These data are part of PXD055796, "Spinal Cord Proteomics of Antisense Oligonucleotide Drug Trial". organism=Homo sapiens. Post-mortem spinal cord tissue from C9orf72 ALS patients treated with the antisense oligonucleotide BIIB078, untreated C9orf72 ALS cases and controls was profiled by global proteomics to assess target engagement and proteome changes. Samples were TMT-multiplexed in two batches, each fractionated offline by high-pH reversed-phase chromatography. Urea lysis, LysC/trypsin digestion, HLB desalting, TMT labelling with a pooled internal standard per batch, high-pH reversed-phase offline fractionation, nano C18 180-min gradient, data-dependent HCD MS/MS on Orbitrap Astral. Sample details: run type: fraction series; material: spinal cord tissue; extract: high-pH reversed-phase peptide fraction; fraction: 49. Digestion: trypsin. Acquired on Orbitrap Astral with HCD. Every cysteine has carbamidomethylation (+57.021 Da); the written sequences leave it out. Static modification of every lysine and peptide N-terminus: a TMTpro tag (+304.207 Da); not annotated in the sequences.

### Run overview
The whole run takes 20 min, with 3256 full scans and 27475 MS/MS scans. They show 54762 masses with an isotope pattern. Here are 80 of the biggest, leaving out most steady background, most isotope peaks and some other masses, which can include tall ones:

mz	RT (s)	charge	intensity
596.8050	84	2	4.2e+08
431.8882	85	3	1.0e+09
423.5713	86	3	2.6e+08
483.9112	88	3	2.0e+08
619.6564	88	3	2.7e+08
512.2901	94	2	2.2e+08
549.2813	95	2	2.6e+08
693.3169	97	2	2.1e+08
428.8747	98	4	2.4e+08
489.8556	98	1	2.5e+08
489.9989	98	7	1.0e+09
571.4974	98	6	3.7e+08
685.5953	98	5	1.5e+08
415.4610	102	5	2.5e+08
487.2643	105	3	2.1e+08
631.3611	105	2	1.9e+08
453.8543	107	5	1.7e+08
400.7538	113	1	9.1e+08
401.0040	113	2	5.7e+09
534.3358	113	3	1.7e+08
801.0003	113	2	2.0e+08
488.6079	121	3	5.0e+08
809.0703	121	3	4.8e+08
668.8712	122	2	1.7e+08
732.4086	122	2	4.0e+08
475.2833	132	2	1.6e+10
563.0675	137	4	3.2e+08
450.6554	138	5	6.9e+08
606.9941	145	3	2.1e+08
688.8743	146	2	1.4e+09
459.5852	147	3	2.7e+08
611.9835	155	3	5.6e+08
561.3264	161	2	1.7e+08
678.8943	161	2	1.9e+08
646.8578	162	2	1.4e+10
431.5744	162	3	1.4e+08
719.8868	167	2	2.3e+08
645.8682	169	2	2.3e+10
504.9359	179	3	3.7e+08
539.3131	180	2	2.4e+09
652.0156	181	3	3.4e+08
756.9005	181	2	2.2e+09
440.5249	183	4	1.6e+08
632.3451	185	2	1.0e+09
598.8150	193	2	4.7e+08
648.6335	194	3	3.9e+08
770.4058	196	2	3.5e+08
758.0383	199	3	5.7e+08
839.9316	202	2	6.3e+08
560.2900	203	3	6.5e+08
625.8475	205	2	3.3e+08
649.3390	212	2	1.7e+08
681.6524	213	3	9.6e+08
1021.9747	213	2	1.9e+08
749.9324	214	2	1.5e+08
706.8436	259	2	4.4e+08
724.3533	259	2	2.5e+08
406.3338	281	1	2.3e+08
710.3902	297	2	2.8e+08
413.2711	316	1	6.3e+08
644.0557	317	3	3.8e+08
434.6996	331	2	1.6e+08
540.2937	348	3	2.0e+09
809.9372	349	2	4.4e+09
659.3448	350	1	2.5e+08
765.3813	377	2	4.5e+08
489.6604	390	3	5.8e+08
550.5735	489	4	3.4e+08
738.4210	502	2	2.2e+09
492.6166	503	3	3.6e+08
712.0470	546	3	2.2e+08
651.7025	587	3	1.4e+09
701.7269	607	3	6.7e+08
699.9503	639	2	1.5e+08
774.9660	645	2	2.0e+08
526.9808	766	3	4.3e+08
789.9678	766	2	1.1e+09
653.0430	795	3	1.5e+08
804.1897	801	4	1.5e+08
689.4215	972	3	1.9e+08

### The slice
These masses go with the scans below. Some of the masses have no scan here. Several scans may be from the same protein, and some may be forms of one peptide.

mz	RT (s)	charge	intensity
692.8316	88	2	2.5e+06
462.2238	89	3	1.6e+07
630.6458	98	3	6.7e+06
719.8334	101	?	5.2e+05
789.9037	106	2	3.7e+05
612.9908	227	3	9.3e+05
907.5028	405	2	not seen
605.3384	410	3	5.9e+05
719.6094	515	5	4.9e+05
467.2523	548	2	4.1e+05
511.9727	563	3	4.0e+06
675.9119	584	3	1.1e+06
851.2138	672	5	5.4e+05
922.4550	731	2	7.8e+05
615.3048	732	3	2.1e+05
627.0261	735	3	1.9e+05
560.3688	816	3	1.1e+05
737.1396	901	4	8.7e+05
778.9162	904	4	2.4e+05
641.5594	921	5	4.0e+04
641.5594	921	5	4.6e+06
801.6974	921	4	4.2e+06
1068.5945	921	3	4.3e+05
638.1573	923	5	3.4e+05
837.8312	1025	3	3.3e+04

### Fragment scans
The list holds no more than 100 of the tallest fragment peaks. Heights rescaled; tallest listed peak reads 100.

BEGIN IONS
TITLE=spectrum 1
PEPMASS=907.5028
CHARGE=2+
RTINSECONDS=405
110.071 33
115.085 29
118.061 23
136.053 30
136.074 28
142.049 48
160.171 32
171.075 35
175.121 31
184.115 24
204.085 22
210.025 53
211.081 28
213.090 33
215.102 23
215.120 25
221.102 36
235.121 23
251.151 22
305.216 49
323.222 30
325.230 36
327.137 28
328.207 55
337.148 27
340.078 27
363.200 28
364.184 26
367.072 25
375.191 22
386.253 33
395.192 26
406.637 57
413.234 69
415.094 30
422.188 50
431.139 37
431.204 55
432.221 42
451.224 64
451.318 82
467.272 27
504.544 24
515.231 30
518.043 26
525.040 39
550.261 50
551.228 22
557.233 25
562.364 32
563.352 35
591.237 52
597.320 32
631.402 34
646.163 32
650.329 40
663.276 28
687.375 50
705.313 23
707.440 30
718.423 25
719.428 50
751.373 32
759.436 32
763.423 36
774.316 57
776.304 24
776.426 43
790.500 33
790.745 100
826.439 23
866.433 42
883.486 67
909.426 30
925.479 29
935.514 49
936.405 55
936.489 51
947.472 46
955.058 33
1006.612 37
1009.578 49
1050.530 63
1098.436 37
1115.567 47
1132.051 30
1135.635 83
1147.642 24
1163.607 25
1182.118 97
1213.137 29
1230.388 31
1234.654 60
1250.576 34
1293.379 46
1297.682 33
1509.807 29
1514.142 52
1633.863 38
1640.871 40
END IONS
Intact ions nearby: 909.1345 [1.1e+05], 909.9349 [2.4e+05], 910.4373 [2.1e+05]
Proposed sequence: SEETADLLAEK
Posterior probability: 90%
Also possible: n/a
Source protein: Merlin (NF2, P35240)
Fragment annotation:
ion	m/z
intact tag	305.22
y1+	451.32
b3+	650.33
b4+	751.37
b7+	1050.53
y8-NH3+	1147.64
b8+	1163.61
b9+	1234.65

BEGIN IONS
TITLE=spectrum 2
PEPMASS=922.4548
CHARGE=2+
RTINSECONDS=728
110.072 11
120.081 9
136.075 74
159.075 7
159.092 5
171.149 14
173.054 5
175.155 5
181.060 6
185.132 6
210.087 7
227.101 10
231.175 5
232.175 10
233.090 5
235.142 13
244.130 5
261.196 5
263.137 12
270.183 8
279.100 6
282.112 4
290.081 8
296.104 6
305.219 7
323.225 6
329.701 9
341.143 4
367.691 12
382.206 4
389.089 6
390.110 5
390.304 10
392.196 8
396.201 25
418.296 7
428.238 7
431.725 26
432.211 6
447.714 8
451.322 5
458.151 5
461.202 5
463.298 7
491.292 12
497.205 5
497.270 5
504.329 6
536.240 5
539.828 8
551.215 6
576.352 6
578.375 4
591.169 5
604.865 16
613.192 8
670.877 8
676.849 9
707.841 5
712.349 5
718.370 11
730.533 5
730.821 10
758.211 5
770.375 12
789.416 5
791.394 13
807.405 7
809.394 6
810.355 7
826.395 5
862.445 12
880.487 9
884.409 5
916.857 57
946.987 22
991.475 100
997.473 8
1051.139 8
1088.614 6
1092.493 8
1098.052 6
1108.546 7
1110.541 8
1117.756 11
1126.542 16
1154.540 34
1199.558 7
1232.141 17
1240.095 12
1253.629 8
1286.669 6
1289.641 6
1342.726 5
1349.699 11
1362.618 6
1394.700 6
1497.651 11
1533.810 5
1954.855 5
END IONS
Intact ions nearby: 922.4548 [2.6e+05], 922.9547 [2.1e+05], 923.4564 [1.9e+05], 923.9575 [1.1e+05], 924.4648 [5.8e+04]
Proposed sequence: WGDAGAEYVVESTGV
Posterior probability: 99%
Also possible: n/a
Source protein: Glyceraldehyde-3-phosphate dehydrogenase (GAPDH, P04406)
Fragment annotation:
ion	m/z
immonium Y	136.08
immonium W	159.09
a1+	463.30
b1+	491.29
b5+	791.39
b6+	862.45
b7+	991.48
y11+	1110.54
a8+	1126.54
b8+	1154.54
b9+	1253.63

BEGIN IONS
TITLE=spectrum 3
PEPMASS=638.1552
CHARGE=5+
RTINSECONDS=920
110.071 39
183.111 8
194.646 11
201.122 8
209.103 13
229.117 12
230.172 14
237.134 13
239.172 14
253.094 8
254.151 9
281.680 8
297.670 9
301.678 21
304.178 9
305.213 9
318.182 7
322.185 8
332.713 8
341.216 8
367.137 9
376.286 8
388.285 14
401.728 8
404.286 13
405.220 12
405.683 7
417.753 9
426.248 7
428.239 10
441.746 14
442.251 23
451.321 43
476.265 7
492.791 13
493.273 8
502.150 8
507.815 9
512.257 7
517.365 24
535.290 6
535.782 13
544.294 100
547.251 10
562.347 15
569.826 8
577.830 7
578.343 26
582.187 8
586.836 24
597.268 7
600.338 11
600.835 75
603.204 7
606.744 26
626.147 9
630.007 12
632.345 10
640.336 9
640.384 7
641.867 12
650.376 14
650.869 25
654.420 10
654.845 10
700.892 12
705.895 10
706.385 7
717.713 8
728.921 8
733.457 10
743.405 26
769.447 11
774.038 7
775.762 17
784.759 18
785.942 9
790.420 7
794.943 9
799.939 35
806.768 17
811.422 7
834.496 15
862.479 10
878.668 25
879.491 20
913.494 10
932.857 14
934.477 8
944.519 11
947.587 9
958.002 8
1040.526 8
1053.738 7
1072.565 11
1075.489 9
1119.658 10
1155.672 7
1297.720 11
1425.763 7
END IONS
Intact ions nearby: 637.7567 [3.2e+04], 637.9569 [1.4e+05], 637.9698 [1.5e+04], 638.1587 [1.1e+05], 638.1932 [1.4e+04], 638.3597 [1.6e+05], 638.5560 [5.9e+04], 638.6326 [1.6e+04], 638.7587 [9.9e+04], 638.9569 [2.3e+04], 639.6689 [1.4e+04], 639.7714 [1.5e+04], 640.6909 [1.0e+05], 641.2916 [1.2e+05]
Proposed sequence: VIHDNFGIVEGLMTTVHAITATQ(-nh3)K
Posterior probability: 30%
Also possible: another sequence or form (prob. 70%)
Source protein: Glyceraldehyde-3-phosphate dehydrogenase (GAPDH, P04406), if the peptide is right
Fragment annotation:
ion	m/z
immonium H	110.07
internal TV-H2O	183.11
internal TV	201.12
internal HA	209.10
internal VE	229.12
internal VH	237.13
internal HD	253.09
y2++	281.68
intact tag	305.21
internal FGI	318.18
internal HAI	322.19
internal HDN	367.14
a1+	376.29
b1+	404.29
b5++	442.25
y1+	451.32
b2+	517.37
b7-H2O++	535.29
b7-NH3++	535.78
b7++	544.29
y2+	562.35
y8-H2O++	569.83
b8++	600.84
y15+++	630.01
b9-NH3++	641.87
b9++	650.38
b3+	654.42
b10-H2O++	705.90
b10-NH3++	706.39
b11++	743.41
b4+	769.45
b19+++	784.76
y12-H2O++	785.94
y12++	794.94
b12++	799.94
y20+++	806.77
y15++	944.52
b15-NH3++	958.00

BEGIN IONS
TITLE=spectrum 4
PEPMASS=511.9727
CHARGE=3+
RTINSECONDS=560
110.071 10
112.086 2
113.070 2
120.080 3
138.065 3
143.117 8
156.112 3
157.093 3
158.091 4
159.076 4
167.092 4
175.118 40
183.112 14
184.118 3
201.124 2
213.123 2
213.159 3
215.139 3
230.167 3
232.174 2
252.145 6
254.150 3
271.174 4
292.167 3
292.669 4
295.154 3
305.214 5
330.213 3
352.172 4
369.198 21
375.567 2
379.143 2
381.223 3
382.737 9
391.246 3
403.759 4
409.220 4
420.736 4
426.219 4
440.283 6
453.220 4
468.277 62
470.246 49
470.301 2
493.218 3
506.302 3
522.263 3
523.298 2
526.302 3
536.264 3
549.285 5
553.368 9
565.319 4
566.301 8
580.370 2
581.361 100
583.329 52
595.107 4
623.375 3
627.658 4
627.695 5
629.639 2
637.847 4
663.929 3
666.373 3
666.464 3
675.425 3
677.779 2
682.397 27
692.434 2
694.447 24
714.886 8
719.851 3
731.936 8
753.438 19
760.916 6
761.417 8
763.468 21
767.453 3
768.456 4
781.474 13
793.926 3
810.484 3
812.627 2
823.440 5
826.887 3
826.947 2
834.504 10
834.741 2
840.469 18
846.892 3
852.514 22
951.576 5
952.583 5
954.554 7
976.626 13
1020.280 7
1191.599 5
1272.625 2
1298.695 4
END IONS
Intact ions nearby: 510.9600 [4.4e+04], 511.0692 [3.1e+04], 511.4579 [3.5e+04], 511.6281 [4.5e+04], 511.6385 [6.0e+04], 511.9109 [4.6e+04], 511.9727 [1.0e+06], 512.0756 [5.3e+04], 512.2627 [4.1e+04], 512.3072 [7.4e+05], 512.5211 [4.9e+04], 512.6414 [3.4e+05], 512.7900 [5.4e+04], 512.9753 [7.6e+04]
Proposed sequence: YLLSAVLTGHR
Posterior probability: 99%
Also possible: n/a
Source protein: EMILIN-1 (EMILIN1, Q9Y6C2)
Fragment annotation:
ion	m/z
immonium H	110.07
immonium R-NH3	112.09
y1-NH3+	158.09
internal SA	159.08
y1+	175.12
internal LS-H2O	183.11
internal LS	201.12
internal VL	213.16
internal LT	215.14
y5++	292.17
y2-NH3+	295.15
intact tag	305.21
y3-NH3+	352.17
y3+	369.20
internal LTGH	409.22
y8++	420.74
a1+	440.28
y4-NH3+	453.22
b1+	468.28
y4+	470.25
precursor-NH3+++	506.30
a2+	553.37
y5-H2O+	565.32
y5-NH3+	566.30
b2+	581.36
y5+	583.33
y6+	682.40
b3+	694.45
y7+	753.44
b4-H2O+	763.47
precursor++	767.45
b4+	781.47
y8-NH3+	823.44
b5-H2O+	834.50
y8+	840.47
b5+	852.51
b6+	951.58
b6+ isotope	952.58

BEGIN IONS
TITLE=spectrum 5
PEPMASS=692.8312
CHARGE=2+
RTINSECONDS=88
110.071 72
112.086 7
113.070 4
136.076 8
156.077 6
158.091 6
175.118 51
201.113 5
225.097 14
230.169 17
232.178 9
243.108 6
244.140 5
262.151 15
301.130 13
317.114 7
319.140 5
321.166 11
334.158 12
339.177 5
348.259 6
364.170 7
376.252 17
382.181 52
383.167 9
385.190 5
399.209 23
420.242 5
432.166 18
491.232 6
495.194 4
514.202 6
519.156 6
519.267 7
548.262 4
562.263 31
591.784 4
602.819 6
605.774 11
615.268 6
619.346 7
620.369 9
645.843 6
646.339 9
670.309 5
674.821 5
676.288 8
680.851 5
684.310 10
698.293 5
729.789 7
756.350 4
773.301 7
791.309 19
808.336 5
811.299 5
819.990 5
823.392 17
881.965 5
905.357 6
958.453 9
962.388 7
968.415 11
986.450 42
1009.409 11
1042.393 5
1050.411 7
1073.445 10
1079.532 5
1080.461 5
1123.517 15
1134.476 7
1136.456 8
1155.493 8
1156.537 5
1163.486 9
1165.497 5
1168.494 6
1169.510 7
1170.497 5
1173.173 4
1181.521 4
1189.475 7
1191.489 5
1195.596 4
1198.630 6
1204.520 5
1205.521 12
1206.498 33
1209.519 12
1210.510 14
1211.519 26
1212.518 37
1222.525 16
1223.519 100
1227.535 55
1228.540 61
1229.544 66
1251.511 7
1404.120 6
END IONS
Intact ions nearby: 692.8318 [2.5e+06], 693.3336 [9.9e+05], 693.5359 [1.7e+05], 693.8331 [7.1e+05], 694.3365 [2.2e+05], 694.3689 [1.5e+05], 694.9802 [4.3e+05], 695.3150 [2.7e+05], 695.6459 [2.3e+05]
Proposed sequence: ASNDMYHSR
Posterior probability: 99%
Also possible: n/a
Source protein: Cystatin-C (CST3, P01034)
Fragment annotation:
ion	m/z
immonium H	110.07
immonium R-NH3	112.09
immonium Y	136.08
y1-NH3+	158.09
y1+	175.12
y2-H2O+	244.14
y2+	262.15
a1+	348.26
b1+	376.25
y3-NH3+	382.18
y3+	399.21
internal MYH	432.17
y4+	562.26
b8++	605.77
y5-NH3+	676.29
precursor-NH3++	684.31
y6-NH3+	791.31
y6+	808.34
b5+	823.39
y7-NH3+	905.36
a6+	958.45
b6+	986.45
y8+	1009.41
b7+	1123.52

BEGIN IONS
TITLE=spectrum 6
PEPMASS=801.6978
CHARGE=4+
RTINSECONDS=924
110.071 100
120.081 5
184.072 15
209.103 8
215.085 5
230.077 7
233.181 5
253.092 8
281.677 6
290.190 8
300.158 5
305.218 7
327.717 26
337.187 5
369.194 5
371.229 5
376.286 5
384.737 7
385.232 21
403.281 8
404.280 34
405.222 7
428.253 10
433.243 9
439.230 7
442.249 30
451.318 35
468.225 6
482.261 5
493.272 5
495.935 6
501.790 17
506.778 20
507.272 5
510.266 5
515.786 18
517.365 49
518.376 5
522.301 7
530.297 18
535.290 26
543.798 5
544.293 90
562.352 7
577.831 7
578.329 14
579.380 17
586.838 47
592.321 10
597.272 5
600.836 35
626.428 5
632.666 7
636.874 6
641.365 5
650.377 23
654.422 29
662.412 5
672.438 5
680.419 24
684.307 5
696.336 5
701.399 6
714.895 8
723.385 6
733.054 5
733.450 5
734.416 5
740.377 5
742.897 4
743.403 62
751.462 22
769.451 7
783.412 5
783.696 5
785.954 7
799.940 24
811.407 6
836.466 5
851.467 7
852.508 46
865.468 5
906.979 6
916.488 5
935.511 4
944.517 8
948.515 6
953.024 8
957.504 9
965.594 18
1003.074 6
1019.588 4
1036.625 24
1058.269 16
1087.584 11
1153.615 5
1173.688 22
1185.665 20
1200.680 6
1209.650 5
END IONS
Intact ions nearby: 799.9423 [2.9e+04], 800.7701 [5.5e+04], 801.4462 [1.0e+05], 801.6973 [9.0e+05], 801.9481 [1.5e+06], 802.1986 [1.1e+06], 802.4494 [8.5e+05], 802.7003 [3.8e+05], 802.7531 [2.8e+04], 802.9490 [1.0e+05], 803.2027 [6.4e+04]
Proposed sequence: VIHDNFGIVEGLMTTVHAITATQK
Posterior probability: 99%
Also possible: n/a
Source protein: Glyceraldehyde-3-phosphate dehydrogenase (GAPDH, P04406)
Fragment annotation:
ion	m/z
immonium H	110.07
immonium F	120.08
internal HA	209.10
internal DN	230.08
internal HD	253.09
y2-NH3++	281.68
y2++	290.19
b3++	327.72
a1+	376.29
b4++	385.23
b1+	404.28
b5-H2O++	433.24
internal TTVH	439.23
b5++	442.25
y1+	451.32
b6-H2O++	506.78
b6-NH3++	507.27
b6++	515.79
b2+	517.37
b7-H2O++	535.29
b7++	544.29
y2-NH3+	562.35
y2+	579.38
b8-NH3++	592.32
b8++	600.84
a3+	626.43
y9++	636.87
b9-H2O++	641.37
b9++	650.38
b3+	654.42
y3-H2O+	662.41
y3+	680.42
b10++	714.90
b17+++	723.39
y4-H2O+	733.45
b11++	743.40
y4+	751.46
b4+	769.45
b12++	799.94
y13-NH3++	851.47
y5+	852.51
b13++	865.47
b14-H2O++	906.98
y15-NH3++	944.52
y15++	953.02
b15-H2O++	957.50
y6+	965.59
y7-NH3+	1019.59
y7+	1036.63
b7+	1087.58
y8+	1173.69
b8+	1200.68
y20-NH3++	1209.65

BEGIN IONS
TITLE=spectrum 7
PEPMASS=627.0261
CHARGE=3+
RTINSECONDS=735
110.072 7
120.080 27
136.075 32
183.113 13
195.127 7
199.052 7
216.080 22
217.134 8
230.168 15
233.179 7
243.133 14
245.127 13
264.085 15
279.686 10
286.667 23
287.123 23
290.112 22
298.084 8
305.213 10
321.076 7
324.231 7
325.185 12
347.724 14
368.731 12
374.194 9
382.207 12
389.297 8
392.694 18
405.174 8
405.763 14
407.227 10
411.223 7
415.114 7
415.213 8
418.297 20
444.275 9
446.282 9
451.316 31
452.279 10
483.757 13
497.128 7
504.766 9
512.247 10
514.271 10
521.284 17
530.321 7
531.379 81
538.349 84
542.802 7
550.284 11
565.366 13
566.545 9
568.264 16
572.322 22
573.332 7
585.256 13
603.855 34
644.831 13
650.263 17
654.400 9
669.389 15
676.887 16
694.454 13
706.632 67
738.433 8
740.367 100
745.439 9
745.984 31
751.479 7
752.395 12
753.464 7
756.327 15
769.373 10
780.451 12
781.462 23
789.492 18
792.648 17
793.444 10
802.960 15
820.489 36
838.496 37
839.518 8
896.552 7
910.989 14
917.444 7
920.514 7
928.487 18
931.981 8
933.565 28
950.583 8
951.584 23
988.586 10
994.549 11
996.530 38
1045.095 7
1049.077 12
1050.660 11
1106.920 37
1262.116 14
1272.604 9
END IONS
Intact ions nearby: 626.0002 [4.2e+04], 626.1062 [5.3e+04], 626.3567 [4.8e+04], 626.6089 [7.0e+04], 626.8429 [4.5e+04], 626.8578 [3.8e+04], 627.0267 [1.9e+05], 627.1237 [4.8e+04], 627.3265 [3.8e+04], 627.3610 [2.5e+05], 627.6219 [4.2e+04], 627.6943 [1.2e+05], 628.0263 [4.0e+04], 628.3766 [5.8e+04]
Proposed sequence: LLYGSLVCMSK
Posterior probability: 99%
Also possible: n/a
Source protein: NFX1-type zinc finger-containing protein 1 (ZNFX1, Q9P2E3)
Fragment annotation:
ion	m/z
immonium Y	136.08
intact tag	305.21
y4++	415.21
b1+	418.30
y1+	451.32
y6++	521.28
b2+	531.38
y2+	538.35
y3+	669.39
b5-H2O+	820.49
b5+	838.50
y5+	928.49
b6-H2O+	933.57
b6+	951.58

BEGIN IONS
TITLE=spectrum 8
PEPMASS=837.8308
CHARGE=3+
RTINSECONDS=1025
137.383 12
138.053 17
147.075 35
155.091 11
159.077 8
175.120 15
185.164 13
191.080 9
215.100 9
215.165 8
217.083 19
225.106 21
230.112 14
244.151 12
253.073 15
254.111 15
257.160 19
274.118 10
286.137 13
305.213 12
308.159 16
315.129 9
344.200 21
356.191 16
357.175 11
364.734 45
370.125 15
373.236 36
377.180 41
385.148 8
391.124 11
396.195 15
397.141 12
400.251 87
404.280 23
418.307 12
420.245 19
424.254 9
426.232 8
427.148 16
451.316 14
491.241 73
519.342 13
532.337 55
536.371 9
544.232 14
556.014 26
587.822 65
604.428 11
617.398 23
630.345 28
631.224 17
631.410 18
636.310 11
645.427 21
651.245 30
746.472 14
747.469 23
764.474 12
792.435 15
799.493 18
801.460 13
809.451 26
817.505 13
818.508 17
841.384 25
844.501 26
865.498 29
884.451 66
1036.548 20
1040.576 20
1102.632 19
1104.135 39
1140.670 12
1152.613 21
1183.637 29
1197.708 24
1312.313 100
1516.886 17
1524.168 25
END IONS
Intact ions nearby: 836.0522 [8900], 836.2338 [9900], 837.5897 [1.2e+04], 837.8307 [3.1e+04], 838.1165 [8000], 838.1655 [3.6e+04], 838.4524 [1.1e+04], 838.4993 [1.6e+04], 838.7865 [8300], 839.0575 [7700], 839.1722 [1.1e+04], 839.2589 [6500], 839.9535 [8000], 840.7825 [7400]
Proposed sequence: VQITAIGDVLGPSINGLASLIR
Posterior probability: 90%
Also possible: n/a
Source protein: CD109 antigen (CD109, Q6YHK3)
Fragment annotation:
ion	m/z
y1+	175.12
intact tag	305.21
b1+	404.28
b2+	532.34
b3+	645.43
b4+	746.47
b5-H2O+	799.49
b5+	817.51
b8+	1102.63
y11+	1140.67
y12+	1197.71

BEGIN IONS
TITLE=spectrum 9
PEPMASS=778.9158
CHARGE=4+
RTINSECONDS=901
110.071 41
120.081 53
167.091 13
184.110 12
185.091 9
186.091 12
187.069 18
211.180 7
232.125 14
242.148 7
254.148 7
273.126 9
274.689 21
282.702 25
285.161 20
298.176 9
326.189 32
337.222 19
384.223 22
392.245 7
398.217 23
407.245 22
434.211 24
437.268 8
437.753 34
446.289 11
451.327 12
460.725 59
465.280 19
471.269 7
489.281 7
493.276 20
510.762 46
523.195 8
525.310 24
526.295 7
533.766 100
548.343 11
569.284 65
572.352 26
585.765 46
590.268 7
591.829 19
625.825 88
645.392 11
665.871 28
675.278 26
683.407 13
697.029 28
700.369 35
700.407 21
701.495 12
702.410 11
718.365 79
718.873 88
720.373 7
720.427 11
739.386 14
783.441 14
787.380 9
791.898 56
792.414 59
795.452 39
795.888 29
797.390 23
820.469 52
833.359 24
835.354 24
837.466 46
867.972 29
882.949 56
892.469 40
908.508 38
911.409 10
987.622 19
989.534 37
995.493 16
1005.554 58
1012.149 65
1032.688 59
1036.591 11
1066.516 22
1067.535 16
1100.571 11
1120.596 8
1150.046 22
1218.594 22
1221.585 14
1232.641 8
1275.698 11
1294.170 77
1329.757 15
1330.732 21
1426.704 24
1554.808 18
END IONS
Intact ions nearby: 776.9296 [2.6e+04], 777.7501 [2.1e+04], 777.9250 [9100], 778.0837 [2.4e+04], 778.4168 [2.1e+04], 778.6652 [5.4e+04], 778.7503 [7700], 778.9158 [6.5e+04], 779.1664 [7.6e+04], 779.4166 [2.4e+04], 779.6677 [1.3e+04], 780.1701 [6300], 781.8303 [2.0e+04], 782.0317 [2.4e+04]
Proposed sequence: RPDFMDALQGFLSPLNPAHQLGNLR selected as M+1
Posterior probability: 60%
Also possible: RPDFMDALQGFLSPLN(deam)PAHQLGNLR (prob. 35%)
The extra dalton could be deamidation or an isotope peak.
Source protein: Phosphatidylinositol 4,5-bisphosphate 3-kinase catalytic subunit alpha isoform (PIK3CA, P42336)
Fragment annotation, assuming the first:
ion	m/z
immonium H	110.07
immonium F	120.08
internal LSP	298.18
internal PAHQ	434.21
internal PLNPA	493.28
b6++	533.77
b7++	569.28
y5+	572.35
b8++	625.83
a3+	645.39
y13-NH3++	700.37
y6+	700.41
b10++	718.37
b10++ isotope	718.87
b11++	791.90
b4+	820.47
y7+	837.47
b13-H2O++	882.95
y8+	908.51
y9+	1005.55
b6+	1066.52
b8-H2O+	1232.64

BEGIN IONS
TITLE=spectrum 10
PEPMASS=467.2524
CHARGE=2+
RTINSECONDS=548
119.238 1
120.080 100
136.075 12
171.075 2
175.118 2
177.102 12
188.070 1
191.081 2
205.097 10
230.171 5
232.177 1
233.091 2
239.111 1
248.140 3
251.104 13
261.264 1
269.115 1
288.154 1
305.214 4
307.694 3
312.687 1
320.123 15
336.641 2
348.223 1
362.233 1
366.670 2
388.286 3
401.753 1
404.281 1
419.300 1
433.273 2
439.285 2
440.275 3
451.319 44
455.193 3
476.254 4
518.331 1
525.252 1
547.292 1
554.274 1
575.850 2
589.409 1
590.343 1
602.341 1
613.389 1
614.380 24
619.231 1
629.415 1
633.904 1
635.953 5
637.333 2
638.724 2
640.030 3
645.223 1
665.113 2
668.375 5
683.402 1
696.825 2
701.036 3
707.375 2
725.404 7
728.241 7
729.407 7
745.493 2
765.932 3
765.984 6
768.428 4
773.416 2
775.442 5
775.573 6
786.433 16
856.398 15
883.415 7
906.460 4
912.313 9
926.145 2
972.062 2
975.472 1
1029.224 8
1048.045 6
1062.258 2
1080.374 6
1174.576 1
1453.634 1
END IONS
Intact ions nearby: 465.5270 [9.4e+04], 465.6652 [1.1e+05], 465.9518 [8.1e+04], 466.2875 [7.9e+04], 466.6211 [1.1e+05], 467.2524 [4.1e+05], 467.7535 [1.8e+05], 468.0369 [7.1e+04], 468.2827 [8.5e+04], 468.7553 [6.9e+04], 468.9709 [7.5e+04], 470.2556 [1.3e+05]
Proposed sequence: none found

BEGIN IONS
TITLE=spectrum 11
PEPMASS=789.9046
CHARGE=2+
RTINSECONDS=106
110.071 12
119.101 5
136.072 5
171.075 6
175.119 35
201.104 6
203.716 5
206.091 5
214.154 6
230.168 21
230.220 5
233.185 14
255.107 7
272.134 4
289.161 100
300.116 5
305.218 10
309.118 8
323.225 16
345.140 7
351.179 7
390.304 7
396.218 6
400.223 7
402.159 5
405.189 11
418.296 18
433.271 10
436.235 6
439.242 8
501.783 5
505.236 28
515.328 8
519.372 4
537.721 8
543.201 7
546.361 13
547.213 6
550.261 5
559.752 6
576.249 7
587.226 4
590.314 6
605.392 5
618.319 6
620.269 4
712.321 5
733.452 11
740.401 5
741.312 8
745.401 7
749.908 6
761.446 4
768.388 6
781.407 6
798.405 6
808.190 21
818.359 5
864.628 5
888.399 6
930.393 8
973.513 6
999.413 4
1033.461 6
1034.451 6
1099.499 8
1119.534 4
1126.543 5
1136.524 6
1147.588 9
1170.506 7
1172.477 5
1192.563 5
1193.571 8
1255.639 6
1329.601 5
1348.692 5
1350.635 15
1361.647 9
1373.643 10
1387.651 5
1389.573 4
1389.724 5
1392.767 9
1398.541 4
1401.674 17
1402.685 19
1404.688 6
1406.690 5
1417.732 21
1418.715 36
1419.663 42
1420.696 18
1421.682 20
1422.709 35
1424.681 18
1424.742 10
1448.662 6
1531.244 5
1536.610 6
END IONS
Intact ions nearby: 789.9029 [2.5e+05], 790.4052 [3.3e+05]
Proposed sequence: LQSQPTDTDGGR
Posterior probability: 99%
Also possible: n/a
Source protein: WD repeat-containing protein 44 (WDR44, Q5JSH3)
Fragment annotation:
ion	m/z
y1+	175.12
y3-NH3+	272.13
y3+	289.16
a1+	390.30
b1+	418.30
y5+	505.24
b2+	546.36
internal PTDTDG	587.23
a3+	605.39
y6+	620.27
a4+	733.45
b4+	761.45
precursor-NH3++	781.41
y8+	818.36
y10+	1033.46
b11-NH3+	1387.65
b11+	1404.69

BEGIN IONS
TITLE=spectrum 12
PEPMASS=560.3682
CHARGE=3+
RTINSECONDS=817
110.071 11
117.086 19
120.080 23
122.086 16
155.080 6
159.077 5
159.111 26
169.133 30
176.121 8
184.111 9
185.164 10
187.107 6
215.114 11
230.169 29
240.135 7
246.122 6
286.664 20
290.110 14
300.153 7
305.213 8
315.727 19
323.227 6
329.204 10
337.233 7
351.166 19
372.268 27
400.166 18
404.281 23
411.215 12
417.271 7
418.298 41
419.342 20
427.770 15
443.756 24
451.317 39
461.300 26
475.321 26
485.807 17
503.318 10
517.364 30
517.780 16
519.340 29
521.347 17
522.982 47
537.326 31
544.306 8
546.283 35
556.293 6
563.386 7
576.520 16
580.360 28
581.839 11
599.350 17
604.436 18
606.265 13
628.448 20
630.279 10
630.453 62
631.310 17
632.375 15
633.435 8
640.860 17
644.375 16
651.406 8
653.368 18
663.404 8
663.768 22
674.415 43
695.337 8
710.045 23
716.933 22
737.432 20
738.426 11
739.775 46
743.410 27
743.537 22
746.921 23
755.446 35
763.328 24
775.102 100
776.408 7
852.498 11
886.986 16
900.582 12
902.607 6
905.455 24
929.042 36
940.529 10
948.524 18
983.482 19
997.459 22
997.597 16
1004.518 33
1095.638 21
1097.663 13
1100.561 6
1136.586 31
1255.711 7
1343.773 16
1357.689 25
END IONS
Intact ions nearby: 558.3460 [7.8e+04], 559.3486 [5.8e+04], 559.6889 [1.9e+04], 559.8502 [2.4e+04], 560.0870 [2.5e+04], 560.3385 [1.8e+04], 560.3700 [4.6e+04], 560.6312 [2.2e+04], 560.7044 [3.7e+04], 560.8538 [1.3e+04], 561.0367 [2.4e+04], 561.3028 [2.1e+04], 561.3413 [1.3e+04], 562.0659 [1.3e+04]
Proposed sequence: VLILVVSAEK
Posterior probability: 90%
Also possible: n/a
Source protein: Diphosphomevalonate decarboxylase (MVD, P53602)
Fragment annotation:
ion	m/z
intact tag	305.21
b1+	404.28
y1+	451.32
b2+	517.36
y2+	580.36
b3+	630.45
y3+	651.41
y4+	738.43
b4+	743.54

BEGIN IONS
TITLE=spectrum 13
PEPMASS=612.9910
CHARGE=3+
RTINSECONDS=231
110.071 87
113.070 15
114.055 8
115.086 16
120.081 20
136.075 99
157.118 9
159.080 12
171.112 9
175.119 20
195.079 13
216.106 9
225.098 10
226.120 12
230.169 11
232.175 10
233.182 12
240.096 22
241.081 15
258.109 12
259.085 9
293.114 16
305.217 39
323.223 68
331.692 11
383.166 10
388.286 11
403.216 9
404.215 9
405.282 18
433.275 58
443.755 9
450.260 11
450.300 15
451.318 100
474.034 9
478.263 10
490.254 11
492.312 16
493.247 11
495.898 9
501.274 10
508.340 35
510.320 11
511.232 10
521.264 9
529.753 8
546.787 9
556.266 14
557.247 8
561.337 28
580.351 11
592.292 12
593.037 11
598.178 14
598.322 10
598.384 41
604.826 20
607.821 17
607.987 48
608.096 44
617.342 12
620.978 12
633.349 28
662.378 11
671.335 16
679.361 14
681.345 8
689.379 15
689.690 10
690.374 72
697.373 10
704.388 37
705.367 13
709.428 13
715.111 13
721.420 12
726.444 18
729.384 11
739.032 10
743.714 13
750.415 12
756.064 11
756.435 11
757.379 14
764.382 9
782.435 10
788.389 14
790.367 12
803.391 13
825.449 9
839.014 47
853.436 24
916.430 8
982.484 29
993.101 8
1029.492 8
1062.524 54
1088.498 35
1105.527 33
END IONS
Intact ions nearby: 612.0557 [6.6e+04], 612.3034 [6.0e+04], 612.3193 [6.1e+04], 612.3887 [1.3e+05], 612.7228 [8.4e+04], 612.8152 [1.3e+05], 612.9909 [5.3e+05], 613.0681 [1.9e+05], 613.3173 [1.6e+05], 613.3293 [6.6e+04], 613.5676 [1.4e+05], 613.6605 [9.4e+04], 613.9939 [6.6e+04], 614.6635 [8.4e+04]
Proposed sequence: QQEYEEQFK
Posterior probability: 99%
Also possible: n/a
Source protein: PSME3-interacting protein (PSME3IP1, Q9GZU8)
Fragment annotation:
ion	m/z
immonium F	120.08
immonium Y	136.08
intact tag	305.22
a1+	405.28
b1+	433.28
y1+	451.32
b2+	561.34
y2+	598.38
a3+	662.38
b3+	690.37
y3-NH3+	709.43
y3+	726.44
b4+	853.44
b5+	982.48

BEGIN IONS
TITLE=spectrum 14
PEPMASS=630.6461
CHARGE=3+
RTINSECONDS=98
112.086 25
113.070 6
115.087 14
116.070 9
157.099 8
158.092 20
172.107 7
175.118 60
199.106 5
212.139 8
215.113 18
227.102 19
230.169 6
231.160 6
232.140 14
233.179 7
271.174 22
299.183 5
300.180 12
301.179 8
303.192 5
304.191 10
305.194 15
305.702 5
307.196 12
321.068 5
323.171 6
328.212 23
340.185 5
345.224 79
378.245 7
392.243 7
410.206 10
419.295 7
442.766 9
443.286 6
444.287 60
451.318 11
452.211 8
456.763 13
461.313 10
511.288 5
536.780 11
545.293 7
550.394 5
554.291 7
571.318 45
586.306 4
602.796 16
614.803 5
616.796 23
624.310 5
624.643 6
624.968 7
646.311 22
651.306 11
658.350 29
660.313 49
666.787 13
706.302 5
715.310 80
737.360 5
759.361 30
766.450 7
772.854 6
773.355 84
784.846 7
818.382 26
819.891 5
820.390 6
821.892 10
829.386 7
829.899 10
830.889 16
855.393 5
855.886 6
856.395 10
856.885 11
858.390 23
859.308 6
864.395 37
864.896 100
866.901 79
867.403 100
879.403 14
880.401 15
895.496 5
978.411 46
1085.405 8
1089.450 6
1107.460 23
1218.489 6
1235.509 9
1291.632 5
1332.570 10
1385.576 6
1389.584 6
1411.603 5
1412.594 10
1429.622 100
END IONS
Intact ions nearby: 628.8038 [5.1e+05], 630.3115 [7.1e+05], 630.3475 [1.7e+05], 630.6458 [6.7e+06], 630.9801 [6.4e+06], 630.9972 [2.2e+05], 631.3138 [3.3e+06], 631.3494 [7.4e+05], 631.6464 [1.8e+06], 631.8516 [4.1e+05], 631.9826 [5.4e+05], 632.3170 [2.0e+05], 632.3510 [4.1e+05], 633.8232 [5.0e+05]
Proposed sequence: RPPQECCSPELGR
Posterior probability: 99%
Also possible: n/a
Source protein: EMILIN-1 (EMILIN1, Q9Y6C2)
Fragment annotation:
ion	m/z
immonium R-NH3	112.09
y1-NH3+	158.09
y1+	175.12
internal PE-CO	199.11
y2-NH3+	215.11
internal PE	227.10
b1++	231.16
y2+	232.14
b2-NH3++	271.17
internal CC	321.07
internal PPQ	323.17
b3++	328.21
internal PEL	340.19
y3+	345.22
b4++	392.24
internal PPQE	452.21
b5++	456.76
b1+	461.31
b6++	536.78
y5-NH3+	554.29
y5+	571.32
b7++	616.80
precursor-H2O+++	624.64
precursor-NH3+++	624.97
b8-H2O++	651.31
y6+	658.35
b8++	660.31
y11++	666.79
y12-H2O++	706.30
y12++	715.31
b4-NH3+	766.45
b10++	773.36
y7+	818.38
b11++	829.90
b5-NH3+	895.50
y8+	978.41
y9-H2O+	1089.45
y9+	1107.46
y10-NH3+	1218.49
y10+	1235.51
y11+	1332.57
y12-H2O+	1411.60
y12-NH3+	1412.59
y12+	1429.62

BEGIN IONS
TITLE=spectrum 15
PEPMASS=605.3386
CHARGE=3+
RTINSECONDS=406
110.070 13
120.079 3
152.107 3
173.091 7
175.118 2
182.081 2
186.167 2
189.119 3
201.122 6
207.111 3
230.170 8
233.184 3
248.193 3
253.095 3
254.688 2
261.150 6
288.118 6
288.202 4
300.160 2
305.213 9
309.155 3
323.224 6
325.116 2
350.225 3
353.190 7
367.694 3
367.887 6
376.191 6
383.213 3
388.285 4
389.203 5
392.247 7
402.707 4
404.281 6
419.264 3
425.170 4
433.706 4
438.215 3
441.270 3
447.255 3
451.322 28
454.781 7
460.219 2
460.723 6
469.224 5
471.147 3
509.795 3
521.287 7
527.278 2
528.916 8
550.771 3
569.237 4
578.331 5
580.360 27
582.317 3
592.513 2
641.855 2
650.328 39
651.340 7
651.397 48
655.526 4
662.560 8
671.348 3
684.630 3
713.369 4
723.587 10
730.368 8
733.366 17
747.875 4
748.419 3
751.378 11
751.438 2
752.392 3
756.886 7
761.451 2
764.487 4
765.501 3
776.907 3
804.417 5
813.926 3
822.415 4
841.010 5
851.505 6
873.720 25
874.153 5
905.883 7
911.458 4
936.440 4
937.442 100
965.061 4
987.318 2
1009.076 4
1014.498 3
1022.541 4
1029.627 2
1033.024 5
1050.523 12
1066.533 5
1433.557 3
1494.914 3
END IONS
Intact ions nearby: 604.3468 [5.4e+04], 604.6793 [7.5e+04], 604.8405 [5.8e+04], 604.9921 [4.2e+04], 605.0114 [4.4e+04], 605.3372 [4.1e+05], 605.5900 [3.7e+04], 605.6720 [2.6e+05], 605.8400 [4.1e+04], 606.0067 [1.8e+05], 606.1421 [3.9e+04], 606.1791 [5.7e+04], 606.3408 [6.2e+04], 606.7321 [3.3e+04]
The same neutral mass as scan 1, in a different charge state and at about the same time. The peaks in common include that scan's b3+, b4+, b7+ and y1+.
Proposed sequence: SEETADLLAEK
Posterior probability: 99%
Also possible: n/a
Source protein: Merlin (NF2, P35240)
Fragment annotation:
ion	m/z
internal TA	173.09
internal TAD	288.12
intact tag	305.21
b1+	392.25
y1+	451.32
b2+	521.29
y2+	580.36
b3+	650.33
y3+	651.40
b4-H2O+	733.37
b4+	751.38
y4+	764.49
b5-H2O+	804.42
b5+	822.42
b6+	937.44
b7+	1050.52

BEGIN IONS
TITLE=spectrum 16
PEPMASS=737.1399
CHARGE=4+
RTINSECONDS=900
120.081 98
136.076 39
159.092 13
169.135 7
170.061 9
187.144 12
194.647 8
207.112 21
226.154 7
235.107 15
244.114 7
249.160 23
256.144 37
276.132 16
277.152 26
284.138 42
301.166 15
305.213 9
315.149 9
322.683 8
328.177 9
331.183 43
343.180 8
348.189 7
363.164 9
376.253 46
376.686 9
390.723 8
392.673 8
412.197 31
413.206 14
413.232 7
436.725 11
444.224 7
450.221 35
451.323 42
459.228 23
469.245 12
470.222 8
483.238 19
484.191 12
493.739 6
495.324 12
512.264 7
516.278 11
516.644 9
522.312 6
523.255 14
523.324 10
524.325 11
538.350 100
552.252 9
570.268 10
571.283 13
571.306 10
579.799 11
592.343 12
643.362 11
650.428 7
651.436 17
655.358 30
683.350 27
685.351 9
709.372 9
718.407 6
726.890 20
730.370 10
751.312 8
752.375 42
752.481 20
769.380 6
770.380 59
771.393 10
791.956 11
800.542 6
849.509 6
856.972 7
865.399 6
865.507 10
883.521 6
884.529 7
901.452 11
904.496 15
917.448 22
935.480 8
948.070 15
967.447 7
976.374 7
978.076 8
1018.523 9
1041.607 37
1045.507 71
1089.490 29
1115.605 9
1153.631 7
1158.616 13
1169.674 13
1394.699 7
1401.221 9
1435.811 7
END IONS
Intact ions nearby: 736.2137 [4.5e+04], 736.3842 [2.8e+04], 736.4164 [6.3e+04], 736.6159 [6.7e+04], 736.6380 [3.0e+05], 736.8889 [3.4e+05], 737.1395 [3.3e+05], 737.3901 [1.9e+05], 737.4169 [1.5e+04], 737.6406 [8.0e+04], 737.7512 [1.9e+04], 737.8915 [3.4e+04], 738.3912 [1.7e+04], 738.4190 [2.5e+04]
Proposed sequence: AFCSFQIYAVPWQGTMTLSK selected as M+2
Posterior probability: 99%
Also possible: n/a
Source protein: Cystatin-C (CST3, P01034)
Fragment annotation:
ion	m/z
immonium F	120.08
immonium Y	136.08
immonium W	159.09
internal SF-CO	207.11
internal SF	235.11
internal IY-CO	249.16
internal PW-CO	256.14
internal FQ	276.13
internal IY	277.15
internal PW	284.14
intact tag	305.21
internal IYA	348.19
internal SFQ	363.16
b1+	376.25
internal PWQ	412.20
y1+	451.32
a2+	495.32
b2+	523.32
b2+ isotope	524.33
y2+	538.35
internal PWQGT	570.27
y3+	651.44
a3+	655.36
b3+	683.35
y10++	726.89
b4-H2O+	752.38
y4+	752.48
b4+	770.38
y5-H2O+	865.51
y5+	883.52
y5+ isotope	884.53
b5+	917.45
y7+	1041.61
b6+	1045.51

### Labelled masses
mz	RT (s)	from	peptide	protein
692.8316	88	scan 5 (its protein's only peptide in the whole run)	ASNDMYHSR	CST3 (rests on one peptide)
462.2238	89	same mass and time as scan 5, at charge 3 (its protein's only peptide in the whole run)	ASNDMYHSR	CST3 (rests on one peptide)
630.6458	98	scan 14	RPPQECCSPELGR	EMILIN1
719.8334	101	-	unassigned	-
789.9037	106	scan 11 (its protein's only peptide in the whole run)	LQSQPTDTDGGR	WDR44 (rests on one peptide)
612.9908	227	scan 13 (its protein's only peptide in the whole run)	QQEYEEQFK	PSME3IP1 (rests on one peptide)
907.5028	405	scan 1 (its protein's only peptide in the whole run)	SEETADLLAEK	NF2 (rests on one peptide)
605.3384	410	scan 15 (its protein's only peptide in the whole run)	SEETADLLAEK	NF2 (rests on one peptide)
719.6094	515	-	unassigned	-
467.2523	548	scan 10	unassigned	-
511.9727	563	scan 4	YLLSAVLTGHR	EMILIN1
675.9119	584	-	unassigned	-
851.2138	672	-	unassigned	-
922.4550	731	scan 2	WGDAGAEYVVESTGV	GAPDH
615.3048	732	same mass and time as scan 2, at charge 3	WGDAGAEYVVESTGV	GAPDH
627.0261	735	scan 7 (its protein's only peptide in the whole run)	LLYGSLVCMSK	ZNFX1 (rests on one peptide)
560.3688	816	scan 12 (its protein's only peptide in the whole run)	VLILVVSAEK	MVD (rests on one peptide)
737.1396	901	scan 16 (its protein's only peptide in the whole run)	AFCSFQIYAVPWQGTMTLSK selected as M+2	CST3 (rests on one peptide)
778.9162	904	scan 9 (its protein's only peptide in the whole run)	RPDFMDALQGFLSPLNPAHQLGNLR selected as M+1 (uncertain)	PIK3CA (rests on one peptide)
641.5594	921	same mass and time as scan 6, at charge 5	VIHDNFGIVEGLMTTVHAITATQK	GAPDH
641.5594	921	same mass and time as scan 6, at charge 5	VIHDNFGIVEGLMTTVHAITATQK	GAPDH
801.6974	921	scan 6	VIHDNFGIVEGLMTTVHAITATQK	GAPDH
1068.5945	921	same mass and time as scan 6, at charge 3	VIHDNFGIVEGLMTTVHAITATQK	GAPDH
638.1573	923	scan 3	VIHDNFGIVEGLMTTVHAITATQ(-nh3)K (only a guess)	GAPDH, if the peptide is right
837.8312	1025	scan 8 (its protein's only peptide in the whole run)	VQITAIGDVLGPSINGLASLIR	CD109 (rests on one peptide)

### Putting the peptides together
- Scans 2 and 6: 2 peptides of Glyceraldehyde-3-phosphate dehydrogenase (GAPDH, P04406). These scans cover residues 87-101 and 163-186 of its 335 residues. Scan 3 may belong here too.
- Scans 4 and 14: 2 peptides of EMILIN-1 (EMILIN1, Q9Y6C2). These scans cover residues 348-360 and 915-925 of its 1016 residues.
- Scans 5 and 16: 2 peptides of Cystatin-C (CST3, P01034). These scans cover residues 63-71 and 121-140 of its 146 residues.